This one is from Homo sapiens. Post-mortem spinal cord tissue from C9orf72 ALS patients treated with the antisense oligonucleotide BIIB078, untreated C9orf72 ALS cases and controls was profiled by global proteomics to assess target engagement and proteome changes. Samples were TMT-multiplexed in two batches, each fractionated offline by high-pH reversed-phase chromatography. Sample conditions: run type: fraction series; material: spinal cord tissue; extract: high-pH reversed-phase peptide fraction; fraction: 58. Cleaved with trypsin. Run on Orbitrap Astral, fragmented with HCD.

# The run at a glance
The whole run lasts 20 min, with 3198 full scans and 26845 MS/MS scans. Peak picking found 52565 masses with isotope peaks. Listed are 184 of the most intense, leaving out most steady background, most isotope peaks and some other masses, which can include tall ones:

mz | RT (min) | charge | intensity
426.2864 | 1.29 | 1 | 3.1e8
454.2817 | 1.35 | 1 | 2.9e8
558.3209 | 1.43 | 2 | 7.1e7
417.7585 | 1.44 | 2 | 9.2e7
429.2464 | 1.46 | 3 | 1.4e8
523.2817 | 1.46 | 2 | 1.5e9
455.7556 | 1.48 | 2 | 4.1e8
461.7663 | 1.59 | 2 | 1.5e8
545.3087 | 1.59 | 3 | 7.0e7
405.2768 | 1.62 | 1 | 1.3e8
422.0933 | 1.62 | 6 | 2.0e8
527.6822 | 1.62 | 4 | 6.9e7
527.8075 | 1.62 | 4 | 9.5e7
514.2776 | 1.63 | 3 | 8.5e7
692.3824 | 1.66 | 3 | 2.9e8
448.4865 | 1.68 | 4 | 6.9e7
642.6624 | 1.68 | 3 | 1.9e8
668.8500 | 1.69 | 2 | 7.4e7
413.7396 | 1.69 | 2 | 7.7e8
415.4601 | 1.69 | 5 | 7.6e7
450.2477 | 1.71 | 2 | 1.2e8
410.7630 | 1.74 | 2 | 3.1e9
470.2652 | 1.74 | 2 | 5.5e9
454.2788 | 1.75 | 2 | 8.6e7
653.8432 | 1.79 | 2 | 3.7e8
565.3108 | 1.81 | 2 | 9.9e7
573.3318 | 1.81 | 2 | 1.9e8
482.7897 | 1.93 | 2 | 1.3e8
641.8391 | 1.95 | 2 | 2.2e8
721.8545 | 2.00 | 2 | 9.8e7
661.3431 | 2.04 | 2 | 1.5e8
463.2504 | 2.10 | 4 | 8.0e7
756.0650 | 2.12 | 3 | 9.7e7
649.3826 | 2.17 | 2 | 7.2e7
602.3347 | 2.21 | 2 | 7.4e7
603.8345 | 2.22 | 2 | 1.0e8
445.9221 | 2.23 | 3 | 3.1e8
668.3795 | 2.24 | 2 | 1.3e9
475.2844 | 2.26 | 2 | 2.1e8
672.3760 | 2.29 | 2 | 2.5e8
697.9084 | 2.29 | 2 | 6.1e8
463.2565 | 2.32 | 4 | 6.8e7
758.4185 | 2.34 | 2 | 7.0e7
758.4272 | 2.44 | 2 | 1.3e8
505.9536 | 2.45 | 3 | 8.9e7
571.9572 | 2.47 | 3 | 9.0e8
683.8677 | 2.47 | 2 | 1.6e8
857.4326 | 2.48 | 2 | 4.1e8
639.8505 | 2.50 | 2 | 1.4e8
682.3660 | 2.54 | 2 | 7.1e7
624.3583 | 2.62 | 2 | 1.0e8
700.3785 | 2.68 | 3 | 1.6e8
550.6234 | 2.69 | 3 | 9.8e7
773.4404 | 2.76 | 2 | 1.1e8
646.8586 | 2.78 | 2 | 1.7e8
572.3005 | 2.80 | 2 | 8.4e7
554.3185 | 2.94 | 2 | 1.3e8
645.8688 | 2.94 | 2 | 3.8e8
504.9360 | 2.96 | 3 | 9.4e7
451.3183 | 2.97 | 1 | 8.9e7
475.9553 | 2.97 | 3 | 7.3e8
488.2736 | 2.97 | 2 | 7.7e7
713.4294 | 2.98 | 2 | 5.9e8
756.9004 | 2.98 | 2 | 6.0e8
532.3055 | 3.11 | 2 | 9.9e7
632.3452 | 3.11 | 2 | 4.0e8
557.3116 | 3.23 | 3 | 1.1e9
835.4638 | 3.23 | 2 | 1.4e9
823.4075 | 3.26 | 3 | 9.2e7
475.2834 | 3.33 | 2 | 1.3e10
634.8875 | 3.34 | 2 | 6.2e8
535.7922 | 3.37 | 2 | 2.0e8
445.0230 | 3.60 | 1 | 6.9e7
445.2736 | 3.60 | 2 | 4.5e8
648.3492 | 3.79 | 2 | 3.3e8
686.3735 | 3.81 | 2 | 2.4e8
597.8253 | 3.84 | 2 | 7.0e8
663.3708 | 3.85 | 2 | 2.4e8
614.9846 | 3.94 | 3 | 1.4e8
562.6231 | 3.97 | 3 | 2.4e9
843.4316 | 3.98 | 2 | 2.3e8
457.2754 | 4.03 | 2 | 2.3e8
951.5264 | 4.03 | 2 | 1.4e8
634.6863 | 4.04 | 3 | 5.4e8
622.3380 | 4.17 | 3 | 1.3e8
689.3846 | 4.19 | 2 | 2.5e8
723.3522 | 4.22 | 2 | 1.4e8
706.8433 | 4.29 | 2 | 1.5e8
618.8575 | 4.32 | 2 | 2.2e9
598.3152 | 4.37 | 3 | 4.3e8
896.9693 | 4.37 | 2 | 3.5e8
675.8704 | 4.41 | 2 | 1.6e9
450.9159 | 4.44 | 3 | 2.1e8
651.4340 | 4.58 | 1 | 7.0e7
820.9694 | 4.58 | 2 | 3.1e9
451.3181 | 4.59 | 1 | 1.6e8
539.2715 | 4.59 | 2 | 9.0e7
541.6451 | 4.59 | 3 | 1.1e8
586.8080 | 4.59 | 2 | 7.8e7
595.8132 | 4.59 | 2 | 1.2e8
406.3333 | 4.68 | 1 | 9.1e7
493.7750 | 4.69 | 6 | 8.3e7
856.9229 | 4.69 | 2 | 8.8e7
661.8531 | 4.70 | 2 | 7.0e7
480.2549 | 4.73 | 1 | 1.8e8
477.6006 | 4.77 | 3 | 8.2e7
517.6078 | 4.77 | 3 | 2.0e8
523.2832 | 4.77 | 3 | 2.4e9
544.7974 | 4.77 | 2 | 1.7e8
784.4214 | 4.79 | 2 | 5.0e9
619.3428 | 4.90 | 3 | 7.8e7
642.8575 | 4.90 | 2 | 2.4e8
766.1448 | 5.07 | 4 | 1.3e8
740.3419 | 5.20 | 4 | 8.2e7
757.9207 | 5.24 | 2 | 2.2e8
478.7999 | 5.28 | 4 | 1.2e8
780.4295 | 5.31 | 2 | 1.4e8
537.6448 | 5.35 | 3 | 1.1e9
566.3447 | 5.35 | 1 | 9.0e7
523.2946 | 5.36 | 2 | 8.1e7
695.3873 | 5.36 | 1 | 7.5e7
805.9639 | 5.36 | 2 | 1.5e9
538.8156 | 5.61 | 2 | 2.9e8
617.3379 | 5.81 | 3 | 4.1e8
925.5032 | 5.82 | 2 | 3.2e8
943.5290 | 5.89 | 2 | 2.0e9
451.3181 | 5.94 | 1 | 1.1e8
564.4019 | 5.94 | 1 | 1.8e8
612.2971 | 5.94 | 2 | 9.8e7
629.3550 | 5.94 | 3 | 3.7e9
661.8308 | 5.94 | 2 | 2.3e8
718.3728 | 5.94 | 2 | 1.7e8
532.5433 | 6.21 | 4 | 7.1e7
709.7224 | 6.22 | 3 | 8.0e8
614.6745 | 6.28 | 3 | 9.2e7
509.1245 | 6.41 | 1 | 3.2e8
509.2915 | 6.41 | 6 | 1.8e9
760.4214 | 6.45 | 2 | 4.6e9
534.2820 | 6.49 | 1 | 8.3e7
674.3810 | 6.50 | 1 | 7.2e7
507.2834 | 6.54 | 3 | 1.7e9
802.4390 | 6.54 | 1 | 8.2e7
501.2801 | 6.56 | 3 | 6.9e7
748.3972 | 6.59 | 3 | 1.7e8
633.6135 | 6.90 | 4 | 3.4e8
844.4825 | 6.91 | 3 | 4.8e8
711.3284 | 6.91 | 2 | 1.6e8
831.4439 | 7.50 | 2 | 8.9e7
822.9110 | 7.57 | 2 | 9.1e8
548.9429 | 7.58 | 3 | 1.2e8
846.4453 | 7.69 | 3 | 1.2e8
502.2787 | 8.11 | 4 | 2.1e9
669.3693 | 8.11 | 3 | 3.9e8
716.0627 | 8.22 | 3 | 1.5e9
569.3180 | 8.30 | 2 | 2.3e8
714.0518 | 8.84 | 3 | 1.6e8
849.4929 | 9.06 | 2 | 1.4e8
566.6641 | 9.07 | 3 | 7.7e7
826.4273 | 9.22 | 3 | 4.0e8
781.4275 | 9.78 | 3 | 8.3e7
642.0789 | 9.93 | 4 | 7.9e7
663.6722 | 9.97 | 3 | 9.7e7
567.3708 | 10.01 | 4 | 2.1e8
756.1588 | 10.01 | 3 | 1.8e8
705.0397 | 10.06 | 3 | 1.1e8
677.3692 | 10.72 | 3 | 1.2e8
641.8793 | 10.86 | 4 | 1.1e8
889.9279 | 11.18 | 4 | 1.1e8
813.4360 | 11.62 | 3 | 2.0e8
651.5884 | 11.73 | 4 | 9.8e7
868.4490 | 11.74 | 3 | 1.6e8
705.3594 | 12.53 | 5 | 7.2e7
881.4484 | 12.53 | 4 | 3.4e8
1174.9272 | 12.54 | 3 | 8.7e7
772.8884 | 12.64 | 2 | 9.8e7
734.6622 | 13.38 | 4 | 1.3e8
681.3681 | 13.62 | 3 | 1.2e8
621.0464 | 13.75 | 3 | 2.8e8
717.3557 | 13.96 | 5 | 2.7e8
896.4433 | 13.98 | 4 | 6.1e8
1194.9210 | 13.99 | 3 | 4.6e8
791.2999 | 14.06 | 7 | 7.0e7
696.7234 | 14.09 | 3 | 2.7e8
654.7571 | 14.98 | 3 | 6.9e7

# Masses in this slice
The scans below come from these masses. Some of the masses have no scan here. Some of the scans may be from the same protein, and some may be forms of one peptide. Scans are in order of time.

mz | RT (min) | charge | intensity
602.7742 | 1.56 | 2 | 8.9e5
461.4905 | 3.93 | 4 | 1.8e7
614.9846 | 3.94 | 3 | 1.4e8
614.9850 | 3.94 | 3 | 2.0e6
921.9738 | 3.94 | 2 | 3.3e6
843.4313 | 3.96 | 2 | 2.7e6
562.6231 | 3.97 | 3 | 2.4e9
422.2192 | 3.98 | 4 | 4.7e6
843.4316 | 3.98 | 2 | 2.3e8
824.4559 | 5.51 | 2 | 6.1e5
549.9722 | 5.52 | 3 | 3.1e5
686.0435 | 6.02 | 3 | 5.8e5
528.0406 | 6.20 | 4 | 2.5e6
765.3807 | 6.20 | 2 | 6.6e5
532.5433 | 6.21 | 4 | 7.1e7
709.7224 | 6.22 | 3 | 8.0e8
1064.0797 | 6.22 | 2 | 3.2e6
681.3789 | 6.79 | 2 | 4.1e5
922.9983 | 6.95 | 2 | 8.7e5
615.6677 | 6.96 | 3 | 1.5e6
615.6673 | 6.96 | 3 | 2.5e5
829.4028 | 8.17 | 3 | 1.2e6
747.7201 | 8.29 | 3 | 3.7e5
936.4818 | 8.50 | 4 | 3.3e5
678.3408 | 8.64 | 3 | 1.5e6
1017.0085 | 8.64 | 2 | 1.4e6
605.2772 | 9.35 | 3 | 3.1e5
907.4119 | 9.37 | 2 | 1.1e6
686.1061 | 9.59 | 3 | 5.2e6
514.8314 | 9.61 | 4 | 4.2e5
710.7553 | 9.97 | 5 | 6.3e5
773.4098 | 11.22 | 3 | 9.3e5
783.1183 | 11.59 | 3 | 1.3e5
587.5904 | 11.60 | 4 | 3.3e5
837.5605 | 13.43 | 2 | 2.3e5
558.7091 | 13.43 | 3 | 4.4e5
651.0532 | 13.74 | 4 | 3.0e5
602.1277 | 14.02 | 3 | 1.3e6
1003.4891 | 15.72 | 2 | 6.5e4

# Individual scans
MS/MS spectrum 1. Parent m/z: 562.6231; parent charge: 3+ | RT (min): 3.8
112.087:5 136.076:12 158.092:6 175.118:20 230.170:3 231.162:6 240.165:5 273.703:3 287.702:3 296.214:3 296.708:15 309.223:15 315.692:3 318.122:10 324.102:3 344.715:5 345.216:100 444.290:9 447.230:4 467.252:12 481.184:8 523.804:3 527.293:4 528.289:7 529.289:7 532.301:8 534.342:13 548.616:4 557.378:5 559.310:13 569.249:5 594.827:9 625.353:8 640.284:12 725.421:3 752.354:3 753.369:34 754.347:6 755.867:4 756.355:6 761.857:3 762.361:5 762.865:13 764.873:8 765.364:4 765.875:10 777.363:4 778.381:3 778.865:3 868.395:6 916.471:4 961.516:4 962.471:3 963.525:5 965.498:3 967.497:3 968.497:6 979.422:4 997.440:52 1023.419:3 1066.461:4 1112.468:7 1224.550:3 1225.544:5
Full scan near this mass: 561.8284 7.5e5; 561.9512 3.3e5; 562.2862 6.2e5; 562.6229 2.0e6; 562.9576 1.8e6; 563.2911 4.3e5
Peak labels:
175.12 → y_1
569.25 → y_4
640.28 → y_5
753.37 → y_6
868.40 → y_7
997.44 → y_8
1112.47 → y_9
1225.54 → y_10
231.16 → b_1^2
287.70 → b_2^2
345.22 → b_3^2
467.25 → b_5^2
559.31 → b_7^2
594.83 → b_8^2
158.09 → y_1-NH3
318.12 → y_2-NH3
481.18 → y_3-NH3
979.42 → y_8-H2O
557.38 → b_2-NH3
916.47 → b_5-NH3
324.10 → int YC(+57.02)
112.09 → immonium R-NH3
136.08 → immonium Y
Assignment: (+304.21)-RLDEDLAAYC(+57.02)R (99%)
Protein: 2',3'-cyclic-nucleotide 3'-phosphodiesterase (CNP, P09543)

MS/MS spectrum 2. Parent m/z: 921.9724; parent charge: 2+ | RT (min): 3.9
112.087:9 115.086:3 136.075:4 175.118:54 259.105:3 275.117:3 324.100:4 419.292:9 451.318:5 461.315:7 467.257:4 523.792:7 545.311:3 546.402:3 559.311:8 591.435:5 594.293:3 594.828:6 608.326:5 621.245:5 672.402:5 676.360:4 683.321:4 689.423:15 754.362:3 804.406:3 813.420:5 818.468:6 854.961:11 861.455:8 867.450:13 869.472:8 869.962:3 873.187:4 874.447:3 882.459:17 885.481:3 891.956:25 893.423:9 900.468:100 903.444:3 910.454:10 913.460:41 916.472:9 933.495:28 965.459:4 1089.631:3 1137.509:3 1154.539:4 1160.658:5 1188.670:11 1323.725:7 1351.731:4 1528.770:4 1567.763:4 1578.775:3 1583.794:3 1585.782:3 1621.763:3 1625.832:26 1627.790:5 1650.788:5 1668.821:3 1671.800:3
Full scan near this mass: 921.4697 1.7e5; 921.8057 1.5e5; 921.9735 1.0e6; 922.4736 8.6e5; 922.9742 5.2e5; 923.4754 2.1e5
Relative to scan 1, this peptide measures about 157.08 Da heavier. The peaks in common include scan 1's b_7^2, b_8^2 and y_1. Shifted by that mass: scan 1's y_6 to 910.45 (y_7 here).
Peak labels:
175.12 → y_1
910.45 → y_7
461.32 → b_1
689.42 → b_3
818.47 → b_4
933.50 → b_5
523.79 → b_6^2
559.31 → b_7^2
594.83 → b_8^2
676.36 → b_9^2
1668.82 → b_11
893.42 → y_7-NH3
672.40 → b_3-NH3
916.47 → b_5-NH3
546.40 → a_2
913.46 → precursor-NH3^2
324.10 → int YC(+57.02)
112.09 → immonium R-NH3
136.08 → immonium Y
Assignment: (+304.21)-RLDEDLAAYC(+57.02)R(+0.98)R (90%)
Protein: 2',3'-cyclic-nucleotide 3'-phosphodiesterase (CNP, P09543)

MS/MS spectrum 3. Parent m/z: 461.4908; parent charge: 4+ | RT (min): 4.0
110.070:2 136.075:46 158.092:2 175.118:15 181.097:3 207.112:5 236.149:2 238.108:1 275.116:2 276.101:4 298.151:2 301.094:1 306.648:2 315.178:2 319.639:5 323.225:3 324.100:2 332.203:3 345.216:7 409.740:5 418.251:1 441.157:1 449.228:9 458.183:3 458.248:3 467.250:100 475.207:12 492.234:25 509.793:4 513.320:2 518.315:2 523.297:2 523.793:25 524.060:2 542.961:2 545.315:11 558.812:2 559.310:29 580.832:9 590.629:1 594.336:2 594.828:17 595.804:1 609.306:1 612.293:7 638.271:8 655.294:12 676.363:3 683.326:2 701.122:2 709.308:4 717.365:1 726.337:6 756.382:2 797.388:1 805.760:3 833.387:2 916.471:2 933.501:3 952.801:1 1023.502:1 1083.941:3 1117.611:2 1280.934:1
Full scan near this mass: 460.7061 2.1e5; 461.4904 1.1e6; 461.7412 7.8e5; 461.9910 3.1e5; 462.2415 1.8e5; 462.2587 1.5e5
Same neutral mass as scan 2, at another charge and at about the same time. Recurring here: scan 2's b_5, b_6^2, b_7^2, b_8^2, b_9^2 and y_1.
Peak labels:
175.12 → y_1
332.20 → y_2
492.23 → y_3
655.29 → y_4
726.34 → y_5
345.22 → b_3^2
409.74 → b_4^2
933.50 → b_5
467.25 → b_5^2
523.79 → b_6^2
1117.61 → b_7
559.31 → b_7^2
594.83 → b_8^2
676.36 → b_9^2
756.38 → b_10^2
158.09 → y_1-NH3
315.18 → y_2-NH3
475.21 → y_3-NH3
238.11 → y_3-NH3^2
638.27 → y_4-NH3
319.64 → y_4-NH3^2
709.31 → y_5-NH3
916.47 → b_5-NH3
458.25 → b_5-H2O^2
324.10 → int YC(+57.02)
136.08 → immonium Y
Assignment: (+304.21)-RLDEDLAAYC(+57.02)R(+0.98)R (90%)
Protein: 2',3'-cyclic-nucleotide 3'-phosphodiesterase (CNP, P09543)

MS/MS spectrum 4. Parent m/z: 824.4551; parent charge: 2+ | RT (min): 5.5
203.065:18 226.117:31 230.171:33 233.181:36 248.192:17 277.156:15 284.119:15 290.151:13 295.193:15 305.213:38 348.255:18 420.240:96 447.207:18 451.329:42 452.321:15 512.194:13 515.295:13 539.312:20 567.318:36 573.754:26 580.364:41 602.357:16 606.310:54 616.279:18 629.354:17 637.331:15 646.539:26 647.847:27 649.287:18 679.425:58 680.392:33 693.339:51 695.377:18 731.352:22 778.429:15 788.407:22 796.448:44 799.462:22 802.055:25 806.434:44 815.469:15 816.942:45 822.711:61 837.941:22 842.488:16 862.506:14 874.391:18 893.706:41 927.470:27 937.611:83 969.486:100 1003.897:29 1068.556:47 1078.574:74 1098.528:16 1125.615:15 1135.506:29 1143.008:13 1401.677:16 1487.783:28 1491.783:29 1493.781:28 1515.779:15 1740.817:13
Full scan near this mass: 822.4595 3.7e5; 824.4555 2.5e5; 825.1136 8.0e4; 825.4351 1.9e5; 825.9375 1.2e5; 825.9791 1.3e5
Peak labels:
451.33 → y_1
580.36 → y_2
679.43 → y_3
842.49 → y_4
420.24 → b_1
606.31 → b_3
693.34 → b_4
806.43 → b_5
969.49 → b_6
1068.56 → b_7
788.41 → b_5-H2O
778.43 → a_5
305.21 → tag ion
Assignment: (+304.21)-DADSLYVEK(+304.21) (99%)
Protein: Tyrosine--tRNA ligase, cytoplasmic (YARS1, P54577)

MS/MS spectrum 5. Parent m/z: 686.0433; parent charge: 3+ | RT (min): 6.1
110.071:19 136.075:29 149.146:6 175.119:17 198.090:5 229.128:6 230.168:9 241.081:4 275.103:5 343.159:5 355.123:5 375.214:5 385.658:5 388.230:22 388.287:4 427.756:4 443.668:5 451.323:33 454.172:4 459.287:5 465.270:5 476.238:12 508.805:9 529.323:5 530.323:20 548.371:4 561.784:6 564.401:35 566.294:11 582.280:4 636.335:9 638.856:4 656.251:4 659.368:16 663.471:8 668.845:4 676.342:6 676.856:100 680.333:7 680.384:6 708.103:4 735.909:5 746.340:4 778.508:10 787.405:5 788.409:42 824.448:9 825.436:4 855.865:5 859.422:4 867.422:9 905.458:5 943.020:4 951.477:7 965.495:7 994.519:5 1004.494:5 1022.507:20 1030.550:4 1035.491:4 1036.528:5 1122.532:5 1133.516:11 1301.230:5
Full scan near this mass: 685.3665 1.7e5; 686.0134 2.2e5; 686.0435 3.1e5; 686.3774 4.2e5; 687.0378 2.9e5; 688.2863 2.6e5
Peak labels:
451.32 → y_1
564.40 → y_2
663.47 → y_3
778.51 → y_4
459.29 → b_2
530.32 → b_3
659.37 → b_4
788.41 → b_5
951.48 → b_6
1022.51 → b_7
508.81 → y_6-H2O^2
1004.49 → b_7-H2O
994.52 → a_7
343.16 → int QDV
136.08 → immonium Y
Assignment: (+304.21)-PGAEEYAQQDVLK(+304.21) (99%)
Protein: 2',3'-cyclic-nucleotide 3'-phosphodiesterase (CNP, P09543)

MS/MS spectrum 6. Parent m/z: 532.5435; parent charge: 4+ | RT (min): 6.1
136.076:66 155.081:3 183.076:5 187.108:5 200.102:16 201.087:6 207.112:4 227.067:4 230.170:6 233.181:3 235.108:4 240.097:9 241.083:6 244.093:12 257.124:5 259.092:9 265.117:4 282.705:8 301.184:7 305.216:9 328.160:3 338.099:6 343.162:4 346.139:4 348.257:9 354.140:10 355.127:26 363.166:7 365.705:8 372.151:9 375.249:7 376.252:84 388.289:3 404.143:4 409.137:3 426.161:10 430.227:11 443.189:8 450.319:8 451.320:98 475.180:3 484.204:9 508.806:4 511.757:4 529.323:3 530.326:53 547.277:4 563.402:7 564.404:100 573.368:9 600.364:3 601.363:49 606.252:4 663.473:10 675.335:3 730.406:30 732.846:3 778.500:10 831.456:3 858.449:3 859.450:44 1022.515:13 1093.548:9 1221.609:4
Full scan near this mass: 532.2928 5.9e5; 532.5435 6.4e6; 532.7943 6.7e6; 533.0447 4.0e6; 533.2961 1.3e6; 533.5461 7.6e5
Relative to scan 5, the neutral mass is about 71.04 Da heavier. Recurring here: scan 5's y_1, y_2, y_3 and y_4. Shifted by that mass: that scan's b_2 to 530.33 (b_3 here), b_3 to 601.36 (b_4 here), b_4 to 730.41 (b_5 here), b_5 to 859.45 (b_6 here), b_6 to 1022.52 (b_7 here).
Peak labels:
451.32 → y_1
564.40 → y_2
282.71 → y_2^2
663.47 → y_3
778.50 → y_4
376.25 → b_1
530.33 → b_3
601.36 → b_4
730.41 → b_5
859.45 → b_6
1022.52 → b_7
1093.55 → b_8
1221.61 → b_9
508.81 → y_6-H2O^2
348.26 → a_1
573.37 → a_4
831.46 → a_6
155.08 → int PG
183.08 → int AE-H2O
200.10 → int AQ
201.09 → int AE
207.11 → int YA-CO
235.11 → int YA
241.08 → int EE-H2O
244.09 → int QD
257.12 → int QQ
259.09 → int EE
328.16 → int AQQ
343.16 → int QDV
363.17 → int YAQ
372.15 → int QQD
443.19 → int AQQD
484.20 → int PGAEE
136.08 → immonium Y
305.22 → tag ion
Assignment: (+304.21)-APGAEEYAQQDVLK(+304.21) (99%)
Protein: 2',3'-cyclic-nucleotide 3'-phosphodiesterase (CNP, P09543)

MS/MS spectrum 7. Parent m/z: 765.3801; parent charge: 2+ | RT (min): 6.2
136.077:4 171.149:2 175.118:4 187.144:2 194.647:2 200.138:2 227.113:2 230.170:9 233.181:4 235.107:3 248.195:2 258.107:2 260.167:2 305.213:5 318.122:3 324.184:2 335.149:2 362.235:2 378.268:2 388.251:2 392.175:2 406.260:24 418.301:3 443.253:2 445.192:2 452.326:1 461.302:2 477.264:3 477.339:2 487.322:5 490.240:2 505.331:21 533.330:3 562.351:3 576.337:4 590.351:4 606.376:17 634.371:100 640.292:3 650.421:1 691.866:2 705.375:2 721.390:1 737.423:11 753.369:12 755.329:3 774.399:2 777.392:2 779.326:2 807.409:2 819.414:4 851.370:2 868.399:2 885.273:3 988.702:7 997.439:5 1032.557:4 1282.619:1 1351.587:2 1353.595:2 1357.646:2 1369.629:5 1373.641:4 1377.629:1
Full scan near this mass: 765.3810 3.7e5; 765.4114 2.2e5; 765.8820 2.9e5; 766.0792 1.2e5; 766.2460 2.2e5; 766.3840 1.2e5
Against scan 1, the neutral mass is about 156.10 Da lighter. Recurring here: scan 1's y_1, y_5, y_6, y_7 and y_8.
Peak labels:
175.12 → y_1
335.15 → y_2
640.29 → y_5
753.37 → y_6
868.40 → y_7
997.44 → y_8
418.30 → b_1
533.33 → b_2
777.39 → b_4
1032.56 → b_7
318.12 → y_2-NH3
851.37 → y_7-NH3
505.33 → a_2
634.37 → a_3
235.11 → int AY
136.08 → immonium Y
305.21 → tag ion
Assignment: (+304.21)-LDEDLAAYC(+57.02)R (99%)
Protein: 2',3'-cyclic-nucleotide 3'-phosphodiesterase (CNP, P09543)

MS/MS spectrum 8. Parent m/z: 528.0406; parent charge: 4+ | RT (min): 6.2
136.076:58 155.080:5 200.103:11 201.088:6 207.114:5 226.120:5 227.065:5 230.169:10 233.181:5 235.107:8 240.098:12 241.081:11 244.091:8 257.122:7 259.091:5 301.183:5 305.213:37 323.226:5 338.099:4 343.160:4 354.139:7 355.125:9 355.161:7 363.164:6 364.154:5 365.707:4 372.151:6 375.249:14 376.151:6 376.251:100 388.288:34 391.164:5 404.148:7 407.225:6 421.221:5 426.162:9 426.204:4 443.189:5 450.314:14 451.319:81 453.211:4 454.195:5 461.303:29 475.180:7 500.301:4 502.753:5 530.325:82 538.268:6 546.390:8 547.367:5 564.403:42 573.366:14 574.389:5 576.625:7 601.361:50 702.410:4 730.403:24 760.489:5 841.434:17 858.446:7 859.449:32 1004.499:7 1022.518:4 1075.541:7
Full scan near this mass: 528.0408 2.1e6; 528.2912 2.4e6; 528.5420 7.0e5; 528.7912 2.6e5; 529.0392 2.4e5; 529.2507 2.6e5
Peak labels: none
Assignment: unknown

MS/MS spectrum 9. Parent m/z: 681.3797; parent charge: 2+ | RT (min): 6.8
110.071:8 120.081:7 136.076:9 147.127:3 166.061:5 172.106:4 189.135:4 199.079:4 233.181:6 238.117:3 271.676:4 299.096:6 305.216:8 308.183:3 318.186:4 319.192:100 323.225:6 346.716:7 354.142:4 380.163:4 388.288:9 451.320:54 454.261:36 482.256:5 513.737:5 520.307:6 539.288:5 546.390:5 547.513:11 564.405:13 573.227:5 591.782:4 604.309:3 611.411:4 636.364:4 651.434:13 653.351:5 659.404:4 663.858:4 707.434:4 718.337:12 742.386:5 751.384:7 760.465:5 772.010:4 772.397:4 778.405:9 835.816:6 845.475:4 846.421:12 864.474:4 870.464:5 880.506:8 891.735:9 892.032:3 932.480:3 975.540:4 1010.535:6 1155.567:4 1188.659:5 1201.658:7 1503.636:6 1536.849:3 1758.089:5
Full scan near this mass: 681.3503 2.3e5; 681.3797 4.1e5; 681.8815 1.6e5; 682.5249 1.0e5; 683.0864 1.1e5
Peak labels: none
Assignment: unknown

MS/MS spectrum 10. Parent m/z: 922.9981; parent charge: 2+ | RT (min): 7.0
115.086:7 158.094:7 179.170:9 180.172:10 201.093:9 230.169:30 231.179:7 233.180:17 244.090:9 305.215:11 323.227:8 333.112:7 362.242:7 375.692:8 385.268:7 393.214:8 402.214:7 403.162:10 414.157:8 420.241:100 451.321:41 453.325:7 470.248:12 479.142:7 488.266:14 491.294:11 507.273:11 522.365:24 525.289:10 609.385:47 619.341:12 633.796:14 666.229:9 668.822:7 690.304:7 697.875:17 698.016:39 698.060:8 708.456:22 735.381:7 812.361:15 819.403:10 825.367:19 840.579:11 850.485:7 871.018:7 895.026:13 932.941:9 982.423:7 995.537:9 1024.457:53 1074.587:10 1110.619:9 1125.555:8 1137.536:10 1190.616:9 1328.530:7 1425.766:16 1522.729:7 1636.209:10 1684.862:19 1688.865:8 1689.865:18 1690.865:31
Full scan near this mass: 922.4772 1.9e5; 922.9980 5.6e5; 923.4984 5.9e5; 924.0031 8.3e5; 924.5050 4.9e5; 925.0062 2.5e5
Peak labels:
451.32 → y_1
522.37 → y_2
609.39 → y_3
708.46 → y_4
1110.62 → y_7
1425.77 → y_10
420.24 → b_1
507.27 → b_2
735.38 → b_4
1024.46 → b_6
1137.54 → b_7
403.16 → int C(+57.02)EI
305.22 → tag ion
Assignment: (+304.21)-N(+0.98)SLDC(+57.02)EIVSAK(+304.21) (99%)
Protein: Adenylyl cyclase-associated protein 1 (CAP1, Q01518)

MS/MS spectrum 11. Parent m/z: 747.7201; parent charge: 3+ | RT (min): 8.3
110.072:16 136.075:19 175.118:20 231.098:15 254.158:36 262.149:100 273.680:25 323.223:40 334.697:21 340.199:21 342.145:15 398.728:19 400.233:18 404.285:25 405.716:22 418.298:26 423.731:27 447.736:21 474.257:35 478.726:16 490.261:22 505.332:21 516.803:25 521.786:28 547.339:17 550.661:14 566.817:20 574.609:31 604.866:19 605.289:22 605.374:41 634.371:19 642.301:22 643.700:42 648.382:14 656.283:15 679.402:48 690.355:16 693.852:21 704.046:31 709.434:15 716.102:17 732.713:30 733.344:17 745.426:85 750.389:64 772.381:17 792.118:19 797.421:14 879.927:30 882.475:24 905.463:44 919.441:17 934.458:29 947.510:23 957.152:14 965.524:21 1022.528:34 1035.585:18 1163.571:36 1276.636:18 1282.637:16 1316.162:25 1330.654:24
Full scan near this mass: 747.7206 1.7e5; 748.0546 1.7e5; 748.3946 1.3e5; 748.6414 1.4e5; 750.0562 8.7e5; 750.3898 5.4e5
Peak labels:
175.12 → y_1
262.15 → y_2
490.26 → y_4
605.29 → y_5
733.34 → y_6
1163.57 → y_10
1276.64 → y_11
418.30 → b_1
505.33 → b_2
679.40 → b_4
965.52 → b_7
947.51 → b_7-H2O
Assignment: (+304.21)-LSSSQGTIETSLQDIDSR (99%)
Protein: Serine/threonine-protein kinase TBK1 (TBK1, Q9UHD2)

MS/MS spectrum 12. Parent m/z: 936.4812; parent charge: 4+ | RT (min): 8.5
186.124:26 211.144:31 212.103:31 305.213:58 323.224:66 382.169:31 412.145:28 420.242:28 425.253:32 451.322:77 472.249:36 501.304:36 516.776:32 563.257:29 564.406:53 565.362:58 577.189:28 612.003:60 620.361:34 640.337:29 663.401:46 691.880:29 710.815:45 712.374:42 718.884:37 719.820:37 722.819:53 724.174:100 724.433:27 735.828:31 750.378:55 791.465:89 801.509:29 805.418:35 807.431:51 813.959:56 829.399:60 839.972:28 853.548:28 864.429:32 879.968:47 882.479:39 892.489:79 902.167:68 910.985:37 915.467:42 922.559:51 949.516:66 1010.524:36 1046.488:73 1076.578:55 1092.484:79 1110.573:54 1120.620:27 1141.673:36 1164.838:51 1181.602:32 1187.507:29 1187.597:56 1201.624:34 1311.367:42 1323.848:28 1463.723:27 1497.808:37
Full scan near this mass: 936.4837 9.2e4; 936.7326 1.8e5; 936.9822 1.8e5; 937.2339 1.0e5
Peak labels:
451.32 → y_1
564.41 → y_2
663.40 → b_4
791.47 → b_5
1120.62 → y_8-NH3
305.21 → tag ion
Assignment: (+304.21)-TVASQPISTQTLVEGENDEQSSTDQASAIK(+304.21) (60%)
Protein: E3 ubiquitin-protein ligase UBR4 (UBR4, Q5T4S7), if the peptide is right

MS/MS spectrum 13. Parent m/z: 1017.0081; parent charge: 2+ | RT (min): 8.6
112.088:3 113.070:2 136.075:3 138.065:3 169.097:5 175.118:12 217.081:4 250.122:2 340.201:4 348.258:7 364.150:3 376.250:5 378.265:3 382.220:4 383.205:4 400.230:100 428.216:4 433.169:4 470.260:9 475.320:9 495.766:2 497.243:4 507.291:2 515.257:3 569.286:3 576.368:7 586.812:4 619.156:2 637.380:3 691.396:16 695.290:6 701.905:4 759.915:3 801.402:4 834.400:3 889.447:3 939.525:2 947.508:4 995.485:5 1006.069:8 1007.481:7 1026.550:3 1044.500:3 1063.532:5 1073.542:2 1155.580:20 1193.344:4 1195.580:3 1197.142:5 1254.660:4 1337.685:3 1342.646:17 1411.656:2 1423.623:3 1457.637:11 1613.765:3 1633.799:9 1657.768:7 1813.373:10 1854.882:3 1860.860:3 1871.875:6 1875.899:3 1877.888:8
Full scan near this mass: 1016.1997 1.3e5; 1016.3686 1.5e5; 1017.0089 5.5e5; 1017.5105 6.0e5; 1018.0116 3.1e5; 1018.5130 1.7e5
Peak labels:
175.12 → y_1
400.23 → y_4
515.26 → y_5
1007.48 → y_9
1195.58 → y_11
1342.65 → y_12
1457.64 → y_13
1657.77 → y_15
376.25 → b_1
475.32 → b_2
576.37 → b_3
691.40 → b_4
939.53 → b_6
1026.55 → b_7
1155.58 → b_8
1254.66 → b_9
1633.80 → b_12
382.22 → y_4-H2O
383.21 → y_4-NH3
497.24 → y_5-H2O
1337.69 → b_10-H2O
348.26 → a_1
169.10 → int PA
217.08 → int TD
364.15 → int TDF
112.09 → immonium R-NH3
136.08 → immonium Y
Assignment: (+304.21)-AVTDFTSEVTYDPAGR (99%)
Protein: Tryptophan--tRNA ligase, mitochondrial (WARS2, Q9UGM6)

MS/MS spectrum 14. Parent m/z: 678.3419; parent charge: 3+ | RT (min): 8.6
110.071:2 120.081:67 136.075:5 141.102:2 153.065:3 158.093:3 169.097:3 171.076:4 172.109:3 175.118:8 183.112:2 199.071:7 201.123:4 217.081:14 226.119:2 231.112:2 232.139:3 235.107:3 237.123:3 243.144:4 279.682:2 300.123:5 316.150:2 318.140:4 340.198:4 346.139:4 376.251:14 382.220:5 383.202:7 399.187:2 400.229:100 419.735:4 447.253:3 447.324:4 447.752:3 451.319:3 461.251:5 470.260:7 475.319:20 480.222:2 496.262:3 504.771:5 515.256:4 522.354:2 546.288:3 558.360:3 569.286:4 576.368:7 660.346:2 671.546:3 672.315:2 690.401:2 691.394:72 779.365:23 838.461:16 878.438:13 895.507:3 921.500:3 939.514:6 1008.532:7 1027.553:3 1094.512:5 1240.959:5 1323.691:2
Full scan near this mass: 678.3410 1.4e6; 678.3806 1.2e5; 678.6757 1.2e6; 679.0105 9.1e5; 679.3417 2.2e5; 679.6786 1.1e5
The same neutral mass as scan 13, at another charge and at about the same time. The peaks in common include scan 13's b_1, b_2, b_3, b_4, b_6, y_1, y_4 and y_5.
Peak labels:
175.12 → y_1
232.14 → y_2
400.23 → y_4
515.26 → y_5
779.37 → y_7
878.44 → y_8
1094.51 → y_10
376.25 → b_1
475.32 → b_2
576.37 → b_3
691.39 → b_4
838.46 → b_5
939.51 → b_6
158.09 → y_1-NH3
382.22 → y_4-H2O
383.20 → y_4-NH3
558.36 → b_3-H2O
921.50 → b_6-H2O
1008.53 → b_7-H2O
447.32 → a_2
141.10 → int PA-CO
169.10 → int PA
183.11 → int VT-H2O
199.07 → int TD-H2O
201.12 → int VT
217.08 → int TD
226.12 → int PAG
316.15 → int VTD
120.08 → immonium F
136.08 → immonium Y
Assignment: (+304.21)-AVTDFTSEVTYDPAGR (99%)
Protein: Tryptophan--tRNA ligase, mitochondrial (WARS2, Q9UGM6)

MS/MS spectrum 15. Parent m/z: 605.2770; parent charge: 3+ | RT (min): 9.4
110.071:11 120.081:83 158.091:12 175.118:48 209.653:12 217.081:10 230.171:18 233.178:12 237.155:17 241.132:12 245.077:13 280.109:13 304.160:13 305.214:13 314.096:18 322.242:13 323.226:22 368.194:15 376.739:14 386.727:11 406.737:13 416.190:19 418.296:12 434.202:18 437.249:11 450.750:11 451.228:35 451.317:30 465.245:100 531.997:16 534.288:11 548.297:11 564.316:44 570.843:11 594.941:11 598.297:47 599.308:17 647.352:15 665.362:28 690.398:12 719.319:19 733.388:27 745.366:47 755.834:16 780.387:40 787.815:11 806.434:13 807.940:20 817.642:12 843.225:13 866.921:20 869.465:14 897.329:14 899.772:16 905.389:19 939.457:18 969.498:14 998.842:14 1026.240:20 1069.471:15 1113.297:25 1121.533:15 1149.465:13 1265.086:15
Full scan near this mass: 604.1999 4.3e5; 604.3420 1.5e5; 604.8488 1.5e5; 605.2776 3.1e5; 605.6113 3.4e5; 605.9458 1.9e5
Peak labels:
175.12 → y_1
304.16 → y_2
451.23 → y_3
598.30 → y_4
745.37 → y_5
905.39 → y_6
1149.47 → y_8
465.25 → b_1
564.32 → b_2
665.36 → b_3
780.39 → b_4
1069.47 → b_6
158.09 → y_1-NH3
434.20 → y_3-NH3
647.35 → b_3-H2O
437.25 → a_1
217.08 → int TD
245.08 → int DE
120.08 → immonium F
305.21 → tag ion
Assignment: (+304.21)-C(+57.02)VTDEC(+57.02)FFFER (99%)
Protein: Fibroblast growth factor 2 (FGF2, P09038)

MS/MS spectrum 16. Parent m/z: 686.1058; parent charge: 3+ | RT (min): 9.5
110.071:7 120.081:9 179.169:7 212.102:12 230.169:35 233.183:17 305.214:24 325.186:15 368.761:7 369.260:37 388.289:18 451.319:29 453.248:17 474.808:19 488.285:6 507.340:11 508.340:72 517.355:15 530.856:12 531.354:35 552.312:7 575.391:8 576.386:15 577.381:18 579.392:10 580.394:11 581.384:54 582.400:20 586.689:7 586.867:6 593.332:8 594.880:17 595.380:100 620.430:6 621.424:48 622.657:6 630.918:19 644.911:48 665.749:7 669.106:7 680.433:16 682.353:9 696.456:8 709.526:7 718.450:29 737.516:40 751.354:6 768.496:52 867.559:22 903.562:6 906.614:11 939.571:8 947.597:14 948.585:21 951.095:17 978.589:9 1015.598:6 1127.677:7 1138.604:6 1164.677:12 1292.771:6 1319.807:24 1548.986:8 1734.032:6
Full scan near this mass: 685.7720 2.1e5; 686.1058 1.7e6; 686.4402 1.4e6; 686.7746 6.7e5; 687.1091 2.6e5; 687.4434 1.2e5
Peak labels:
451.32 → y_1
508.34 → y_2
621.42 → y_3
768.50 → y_4
867.56 → y_5
1319.81 → y_9
737.52 → b_1
369.26 → b_1^2
474.81 → b_3^2
531.35 → b_4^2
595.38 → b_5^2
644.91 → b_6^2
718.45 → b_7^2
1548.99 → b_8
978.59 → y_6-NH3
586.87 → b_5-NH3^2
709.53 → a_1
680.43 → precursor-NH3^3
212.10 → int PN
325.19 → int PNL
453.25 → int PNLQ
488.29 → int LQVF
552.31 → int PNLQV
120.08 → immonium F
305.21 → tag ion
Assignment: (+304.21)-K(+304.21)PNLQVFLGK(+304.21) (99%)
Protein: Kallikrein-6 (KLK6, Q92876)

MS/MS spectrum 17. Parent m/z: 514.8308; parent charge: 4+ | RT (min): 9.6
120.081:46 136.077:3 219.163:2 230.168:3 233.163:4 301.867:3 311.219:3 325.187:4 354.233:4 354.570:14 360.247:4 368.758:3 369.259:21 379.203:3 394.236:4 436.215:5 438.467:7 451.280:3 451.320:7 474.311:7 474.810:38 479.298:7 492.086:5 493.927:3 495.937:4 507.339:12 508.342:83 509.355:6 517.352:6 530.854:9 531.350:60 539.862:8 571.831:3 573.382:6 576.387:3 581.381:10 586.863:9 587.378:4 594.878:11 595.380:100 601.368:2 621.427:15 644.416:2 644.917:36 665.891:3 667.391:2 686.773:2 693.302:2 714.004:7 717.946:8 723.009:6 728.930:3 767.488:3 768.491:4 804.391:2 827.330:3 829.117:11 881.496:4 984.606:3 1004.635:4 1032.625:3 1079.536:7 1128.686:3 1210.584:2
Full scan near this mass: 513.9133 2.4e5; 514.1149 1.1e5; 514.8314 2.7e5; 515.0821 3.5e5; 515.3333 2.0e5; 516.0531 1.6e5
Same neutral mass as scan 16, at another charge and at about the same time. Recurring here: that scan's b_3^2, b_4^2, b_5^2, b_6^2, y_1, y_2, y_3 and y_4.
Peak labels:
451.32 → y_1
508.34 → y_2
621.43 → y_3
311.22 → y_3^2
768.49 → y_4
369.26 → b_1^2
474.81 → b_3^2
531.35 → b_4^2
595.38 → b_5^2
644.92 → b_6^2
586.86 → b_5-NH3^2
325.19 → int PNL
120.08 → immonium F
Assignment: (+304.21)-K(+304.21)PNLQVFLGK(+304.21) (99%)
Protein: Kallikrein-6 (KLK6, Q92876)

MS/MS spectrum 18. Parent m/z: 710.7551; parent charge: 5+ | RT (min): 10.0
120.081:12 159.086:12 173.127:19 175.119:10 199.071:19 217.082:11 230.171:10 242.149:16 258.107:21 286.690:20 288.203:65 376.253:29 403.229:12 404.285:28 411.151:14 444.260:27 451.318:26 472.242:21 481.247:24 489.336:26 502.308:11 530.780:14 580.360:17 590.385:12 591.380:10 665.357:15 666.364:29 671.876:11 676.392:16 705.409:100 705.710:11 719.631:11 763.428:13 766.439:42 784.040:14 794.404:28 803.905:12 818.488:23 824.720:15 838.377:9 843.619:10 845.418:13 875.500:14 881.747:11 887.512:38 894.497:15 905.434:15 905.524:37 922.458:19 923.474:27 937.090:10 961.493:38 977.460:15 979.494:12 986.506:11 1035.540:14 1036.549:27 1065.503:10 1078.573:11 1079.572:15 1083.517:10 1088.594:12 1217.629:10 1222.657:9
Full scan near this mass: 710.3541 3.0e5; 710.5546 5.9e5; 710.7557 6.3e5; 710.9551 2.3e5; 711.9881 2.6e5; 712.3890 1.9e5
Peak labels:
451.32 → y_1
580.36 → y_2
766.44 → y_3
894.50 → y_4
1088.59 → y_6
1217.63 → y_7
881.75 → y_19^3
376.25 → b_1
489.34 → b_2
590.39 → b_3
705.41 → b_4
818.49 → b_5
905.52 → b_6
887.51 → b_6-H2O
120.08 → immonium F
Assignment: (+304.21)-AITDLSLQ(+0.98)ETSADEM(+15.99)TFREGHQWEK(+304.21) selected as M+2 (80%); (+304.21)-AITDLSLQETSADEM(+15.99)TFREGHQWEK(+304.21) selected as M+3 (5%)
Protein: Ermin (ERMN, Q8TAM6)

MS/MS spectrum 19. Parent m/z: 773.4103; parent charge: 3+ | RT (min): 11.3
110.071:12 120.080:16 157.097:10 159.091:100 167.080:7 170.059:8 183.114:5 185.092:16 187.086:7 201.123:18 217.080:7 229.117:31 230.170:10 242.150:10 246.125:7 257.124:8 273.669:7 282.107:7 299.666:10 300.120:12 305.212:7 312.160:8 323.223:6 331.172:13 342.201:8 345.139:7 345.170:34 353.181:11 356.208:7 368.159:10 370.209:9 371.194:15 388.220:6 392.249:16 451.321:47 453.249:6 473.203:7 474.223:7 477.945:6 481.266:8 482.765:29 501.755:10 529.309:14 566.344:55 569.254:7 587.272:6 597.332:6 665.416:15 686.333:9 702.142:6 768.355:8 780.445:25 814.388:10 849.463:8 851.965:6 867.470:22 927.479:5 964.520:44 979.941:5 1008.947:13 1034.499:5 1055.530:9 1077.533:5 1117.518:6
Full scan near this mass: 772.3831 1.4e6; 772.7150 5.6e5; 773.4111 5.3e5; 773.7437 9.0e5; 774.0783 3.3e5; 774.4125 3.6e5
Peak labels:
451.32 → y_1
566.34 → y_2
665.42 → y_3
780.45 → y_4
867.47 → y_5
964.52 → y_6
482.77 → y_6^2
229.12 → b_2
342.20 → b_3
686.33 → b_6
814.39 → b_7
927.48 → b_8
1055.53 → b_9
849.46 → y_5-H2O
201.12 → a_2
157.10 → int PS-CO
167.08 → int PS-H2O
185.09 → int PS
217.08 → int SE
242.15 → int QL
257.12 → int QQ
282.11 → int PSD-H2O
300.12 → int PSD
345.14 → int SEQ
370.21 → int QQL
159.09 → immonium W
305.21 → tag ion
Assignment: VELSEQQLQLWPSDVDK(+304.21) (99%)
Protein: 2',3'-cyclic-nucleotide 3'-phosphodiesterase (CNP, P09543)

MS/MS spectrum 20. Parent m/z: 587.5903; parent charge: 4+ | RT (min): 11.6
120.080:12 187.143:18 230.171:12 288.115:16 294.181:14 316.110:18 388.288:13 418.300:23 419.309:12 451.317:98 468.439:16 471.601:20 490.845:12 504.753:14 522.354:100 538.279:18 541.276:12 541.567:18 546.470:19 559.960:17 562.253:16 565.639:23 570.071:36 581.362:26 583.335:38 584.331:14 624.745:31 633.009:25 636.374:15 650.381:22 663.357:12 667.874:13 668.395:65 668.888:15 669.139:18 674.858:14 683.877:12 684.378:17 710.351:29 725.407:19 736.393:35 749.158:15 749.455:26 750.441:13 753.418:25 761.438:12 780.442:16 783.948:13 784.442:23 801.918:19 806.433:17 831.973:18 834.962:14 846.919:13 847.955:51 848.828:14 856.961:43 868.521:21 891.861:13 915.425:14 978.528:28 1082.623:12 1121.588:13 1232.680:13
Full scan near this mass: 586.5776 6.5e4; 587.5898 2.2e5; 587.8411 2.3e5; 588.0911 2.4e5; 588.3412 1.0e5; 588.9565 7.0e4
Peak labels:
451.32 → y_1
522.35 → y_2
783.95 → y_11^2
418.30 → b_1
581.36 → b_2
668.40 → b_3
583.34 → b_8^2
806.43 → b_11^2
856.96 → b_12^2
831.97 → y_12-NH3^2
650.38 → b_3-H2O
667.87 → b_9-NH3^2
847.96 → b_12-H2O^2
Assignment: (+304.21)-LYSLGNGRWM(+15.99)LTLAK(+304.21) (95%)
Protein: 2',3'-cyclic-nucleotide 3'-phosphodiesterase (CNP, P09543)

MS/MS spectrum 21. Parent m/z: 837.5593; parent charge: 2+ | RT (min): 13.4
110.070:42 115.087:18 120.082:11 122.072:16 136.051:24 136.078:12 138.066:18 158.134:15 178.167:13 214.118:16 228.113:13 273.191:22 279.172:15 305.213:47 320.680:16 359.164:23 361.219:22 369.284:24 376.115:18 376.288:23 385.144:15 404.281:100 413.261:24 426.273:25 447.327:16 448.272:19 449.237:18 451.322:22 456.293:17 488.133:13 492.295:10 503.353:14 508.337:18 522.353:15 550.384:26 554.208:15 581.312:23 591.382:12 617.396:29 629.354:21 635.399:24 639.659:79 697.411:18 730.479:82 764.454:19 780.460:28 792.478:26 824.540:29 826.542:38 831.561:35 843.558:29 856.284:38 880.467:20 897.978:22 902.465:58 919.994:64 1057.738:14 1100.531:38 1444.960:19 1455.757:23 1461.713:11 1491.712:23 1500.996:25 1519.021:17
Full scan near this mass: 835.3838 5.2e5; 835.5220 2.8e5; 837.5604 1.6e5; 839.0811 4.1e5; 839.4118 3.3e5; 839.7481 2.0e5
Peak labels:
451.32 → y_1
522.35 → y_2
831.56 → y_5
1057.74 → y_7
404.28 → b_1
503.35 → b_2
617.40 → b_3
730.48 → b_4
843.56 → b_5
826.54 → b_5-NH3
376.29 → a_1
305.21 → tag ion
Assignment: (+304.21)-VVNIIPVIAK(+304.21) (99%)
Protein: Neuronal-specific septin-3 (SEPTIN3, Q9UH03)

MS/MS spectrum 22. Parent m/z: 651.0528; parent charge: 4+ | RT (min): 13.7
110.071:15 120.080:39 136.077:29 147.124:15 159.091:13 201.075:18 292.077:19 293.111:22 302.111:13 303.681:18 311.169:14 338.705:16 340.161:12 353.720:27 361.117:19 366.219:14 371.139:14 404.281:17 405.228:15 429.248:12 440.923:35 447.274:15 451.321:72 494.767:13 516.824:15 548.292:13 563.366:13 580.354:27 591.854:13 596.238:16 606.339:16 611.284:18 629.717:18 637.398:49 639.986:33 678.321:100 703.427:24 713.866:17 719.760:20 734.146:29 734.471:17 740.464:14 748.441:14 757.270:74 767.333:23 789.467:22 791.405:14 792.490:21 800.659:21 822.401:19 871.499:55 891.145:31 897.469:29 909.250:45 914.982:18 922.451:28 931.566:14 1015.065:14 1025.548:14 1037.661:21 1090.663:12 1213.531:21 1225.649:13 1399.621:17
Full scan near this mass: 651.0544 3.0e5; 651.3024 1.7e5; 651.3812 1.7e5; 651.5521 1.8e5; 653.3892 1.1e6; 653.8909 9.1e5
Peak labels:
451.32 → y_1
637.40 → y_2
1025.55 → y_5
678.32 → b_3
791.41 → b_4
922.45 → b_5
1213.53 → b_7
748.44 → y_3-NH3
136.08 → immonium Y
159.09 → immonium W
Assignment: (+304.21)-EEDIMC(+57.02)MYEAEMQWK(+304.21) (99%)
Protein: NADH dehydrogenase [ubiquinone] 1 beta subcomplex subunit 10 (NDUFB10, O96000)

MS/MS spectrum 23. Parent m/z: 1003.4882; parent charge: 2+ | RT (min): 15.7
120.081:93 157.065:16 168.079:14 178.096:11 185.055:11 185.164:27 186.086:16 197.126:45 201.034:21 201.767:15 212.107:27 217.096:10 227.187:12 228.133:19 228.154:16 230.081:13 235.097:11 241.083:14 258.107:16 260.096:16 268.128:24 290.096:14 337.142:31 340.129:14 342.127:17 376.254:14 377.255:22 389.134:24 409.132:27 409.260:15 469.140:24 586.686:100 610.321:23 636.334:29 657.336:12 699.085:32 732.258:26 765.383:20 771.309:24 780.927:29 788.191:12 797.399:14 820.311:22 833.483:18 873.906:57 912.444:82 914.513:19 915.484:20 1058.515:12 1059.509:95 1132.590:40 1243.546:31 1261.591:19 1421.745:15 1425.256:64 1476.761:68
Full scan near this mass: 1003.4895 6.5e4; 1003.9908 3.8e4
Peak labels:
376.25 → b_1
636.33 → b_3
765.38 → b_4
912.44 → b_5
1059.51 → b_6
1261.59 → b_8
1243.55 → b_8-H2O
389.13 → int DSGE
120.08 → immonium F
Assignment: (+304.21)-AMEEFFSDSGELVQI (55%)
Protein: E3 ubiquitin-protein ligase UBR4 (UBR4, Q5T4S7), if the peptide is right

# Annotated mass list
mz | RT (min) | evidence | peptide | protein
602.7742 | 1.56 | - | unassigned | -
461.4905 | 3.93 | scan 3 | (+304.21)-RLDEDLAAYC(+57.02)R(+0.98)R | CNP
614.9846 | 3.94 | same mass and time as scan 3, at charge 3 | (+304.21)-RLDEDLAAYC(+57.02)R(+0.98)R | CNP
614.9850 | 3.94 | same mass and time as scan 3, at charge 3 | (+304.21)-RLDEDLAAYC(+57.02)R(+0.98)R | CNP
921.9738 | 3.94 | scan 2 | (+304.21)-RLDEDLAAYC(+57.02)R(+0.98)R | CNP
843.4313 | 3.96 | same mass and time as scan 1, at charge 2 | (+304.21)-RLDEDLAAYC(+57.02)R | CNP
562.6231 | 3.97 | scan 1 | (+304.21)-RLDEDLAAYC(+57.02)R | CNP
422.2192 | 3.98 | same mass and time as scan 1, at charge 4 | (+304.21)-RLDEDLAAYC(+57.02)R | CNP
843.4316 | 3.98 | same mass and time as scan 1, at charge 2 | (+304.21)-RLDEDLAAYC(+57.02)R | CNP
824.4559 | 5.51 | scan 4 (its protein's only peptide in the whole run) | (+304.21)-DADSLYVEK(+304.21) | YARS1 (rests on one peptide)
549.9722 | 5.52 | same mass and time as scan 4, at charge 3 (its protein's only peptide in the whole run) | (+304.21)-DADSLYVEK(+304.21) | YARS1 (rests on one peptide)
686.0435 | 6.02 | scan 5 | (+304.21)-PGAEEYAQQDVLK(+304.21) | CNP
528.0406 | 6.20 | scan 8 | unassigned | -
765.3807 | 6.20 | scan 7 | (+304.21)-LDEDLAAYC(+57.02)R | CNP
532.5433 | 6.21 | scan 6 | (+304.21)-APGAEEYAQQDVLK(+304.21) | CNP
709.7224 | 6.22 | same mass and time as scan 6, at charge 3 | (+304.21)-APGAEEYAQQDVLK(+304.21) | CNP
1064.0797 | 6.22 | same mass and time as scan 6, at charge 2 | (+304.21)-APGAEEYAQQDVLK(+304.21) | CNP
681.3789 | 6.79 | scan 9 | unassigned | -
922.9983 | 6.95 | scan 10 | (+304.21)-N(+0.98)SLDC(+57.02)EIVSAK(+304.21) | CAP1
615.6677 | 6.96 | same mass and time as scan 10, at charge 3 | (+304.21)-N(+0.98)SLDC(+57.02)EIVSAK(+304.21) | CAP1
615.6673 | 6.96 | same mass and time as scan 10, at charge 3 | (+304.21)-N(+0.98)SLDC(+57.02)EIVSAK(+304.21) | CAP1
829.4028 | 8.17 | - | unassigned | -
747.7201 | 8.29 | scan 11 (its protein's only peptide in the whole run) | (+304.21)-LSSSQGTIETSLQDIDSR | TBK1 (rests on one peptide)
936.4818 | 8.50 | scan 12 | (+304.21)-TVASQPISTQTLVEGENDEQSSTDQASAIK(+304.21) (uncertain) | UBR4, if the peptide is right
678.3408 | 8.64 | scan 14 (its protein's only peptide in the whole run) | (+304.21)-AVTDFTSEVTYDPAGR | WARS2 (rests on one peptide)
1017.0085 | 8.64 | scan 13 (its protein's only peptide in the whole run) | (+304.21)-AVTDFTSEVTYDPAGR | WARS2 (rests on one peptide)
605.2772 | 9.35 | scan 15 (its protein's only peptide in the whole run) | (+304.21)-C(+57.02)VTDEC(+57.02)FFFER | FGF2 (rests on one peptide)
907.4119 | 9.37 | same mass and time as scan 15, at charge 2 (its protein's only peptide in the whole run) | (+304.21)-C(+57.02)VTDEC(+57.02)FFFER | FGF2 (rests on one peptide)
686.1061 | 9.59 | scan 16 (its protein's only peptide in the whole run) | (+304.21)-K(+304.21)PNLQVFLGK(+304.21) | KLK6 (rests on one peptide)
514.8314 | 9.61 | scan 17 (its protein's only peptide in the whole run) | (+304.21)-K(+304.21)PNLQVFLGK(+304.21) | KLK6 (rests on one peptide)
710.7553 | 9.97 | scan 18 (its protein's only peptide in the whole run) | (+304.21)-AITDLSLQ(+0.98)ETSADEM(+15.99)TFREGHQWEK(+304.21) selected as M+2 (uncertain) | ERMN (rests on one peptide)
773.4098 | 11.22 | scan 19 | VELSEQQLQLWPSDVDK(+304.21) | CNP
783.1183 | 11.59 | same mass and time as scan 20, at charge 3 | (+304.21)-LYSLGNGRWM(+15.99)LTLAK(+304.21) | CNP
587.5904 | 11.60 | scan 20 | (+304.21)-LYSLGNGRWM(+15.99)LTLAK(+304.21) | CNP
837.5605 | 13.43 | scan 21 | (+304.21)-VVNIIPVIAK(+304.21) | SEPTIN3
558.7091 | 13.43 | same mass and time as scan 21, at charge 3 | (+304.21)-VVNIIPVIAK(+304.21) | SEPTIN3
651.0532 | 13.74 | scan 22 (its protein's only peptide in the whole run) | (+304.21)-EEDIMC(+57.02)MYEAEMQWK(+304.21) | NDUFB10 (rests on one peptide)
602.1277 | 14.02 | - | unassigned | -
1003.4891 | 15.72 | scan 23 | (+304.21)-AMEEFFSDSGELVQI (uncertain) | UBR4, if the peptide is right

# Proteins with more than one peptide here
- Scans 1, 2, 3, 5, 6, 7, 19 and 20: 7 peptides of 2',3'-cyclic-nucleotide 3'-phosphodiesterase (CNP, P09543). These scans cover residues 102-113, 262-275, 300-316 and 372-386 of its 421 residues.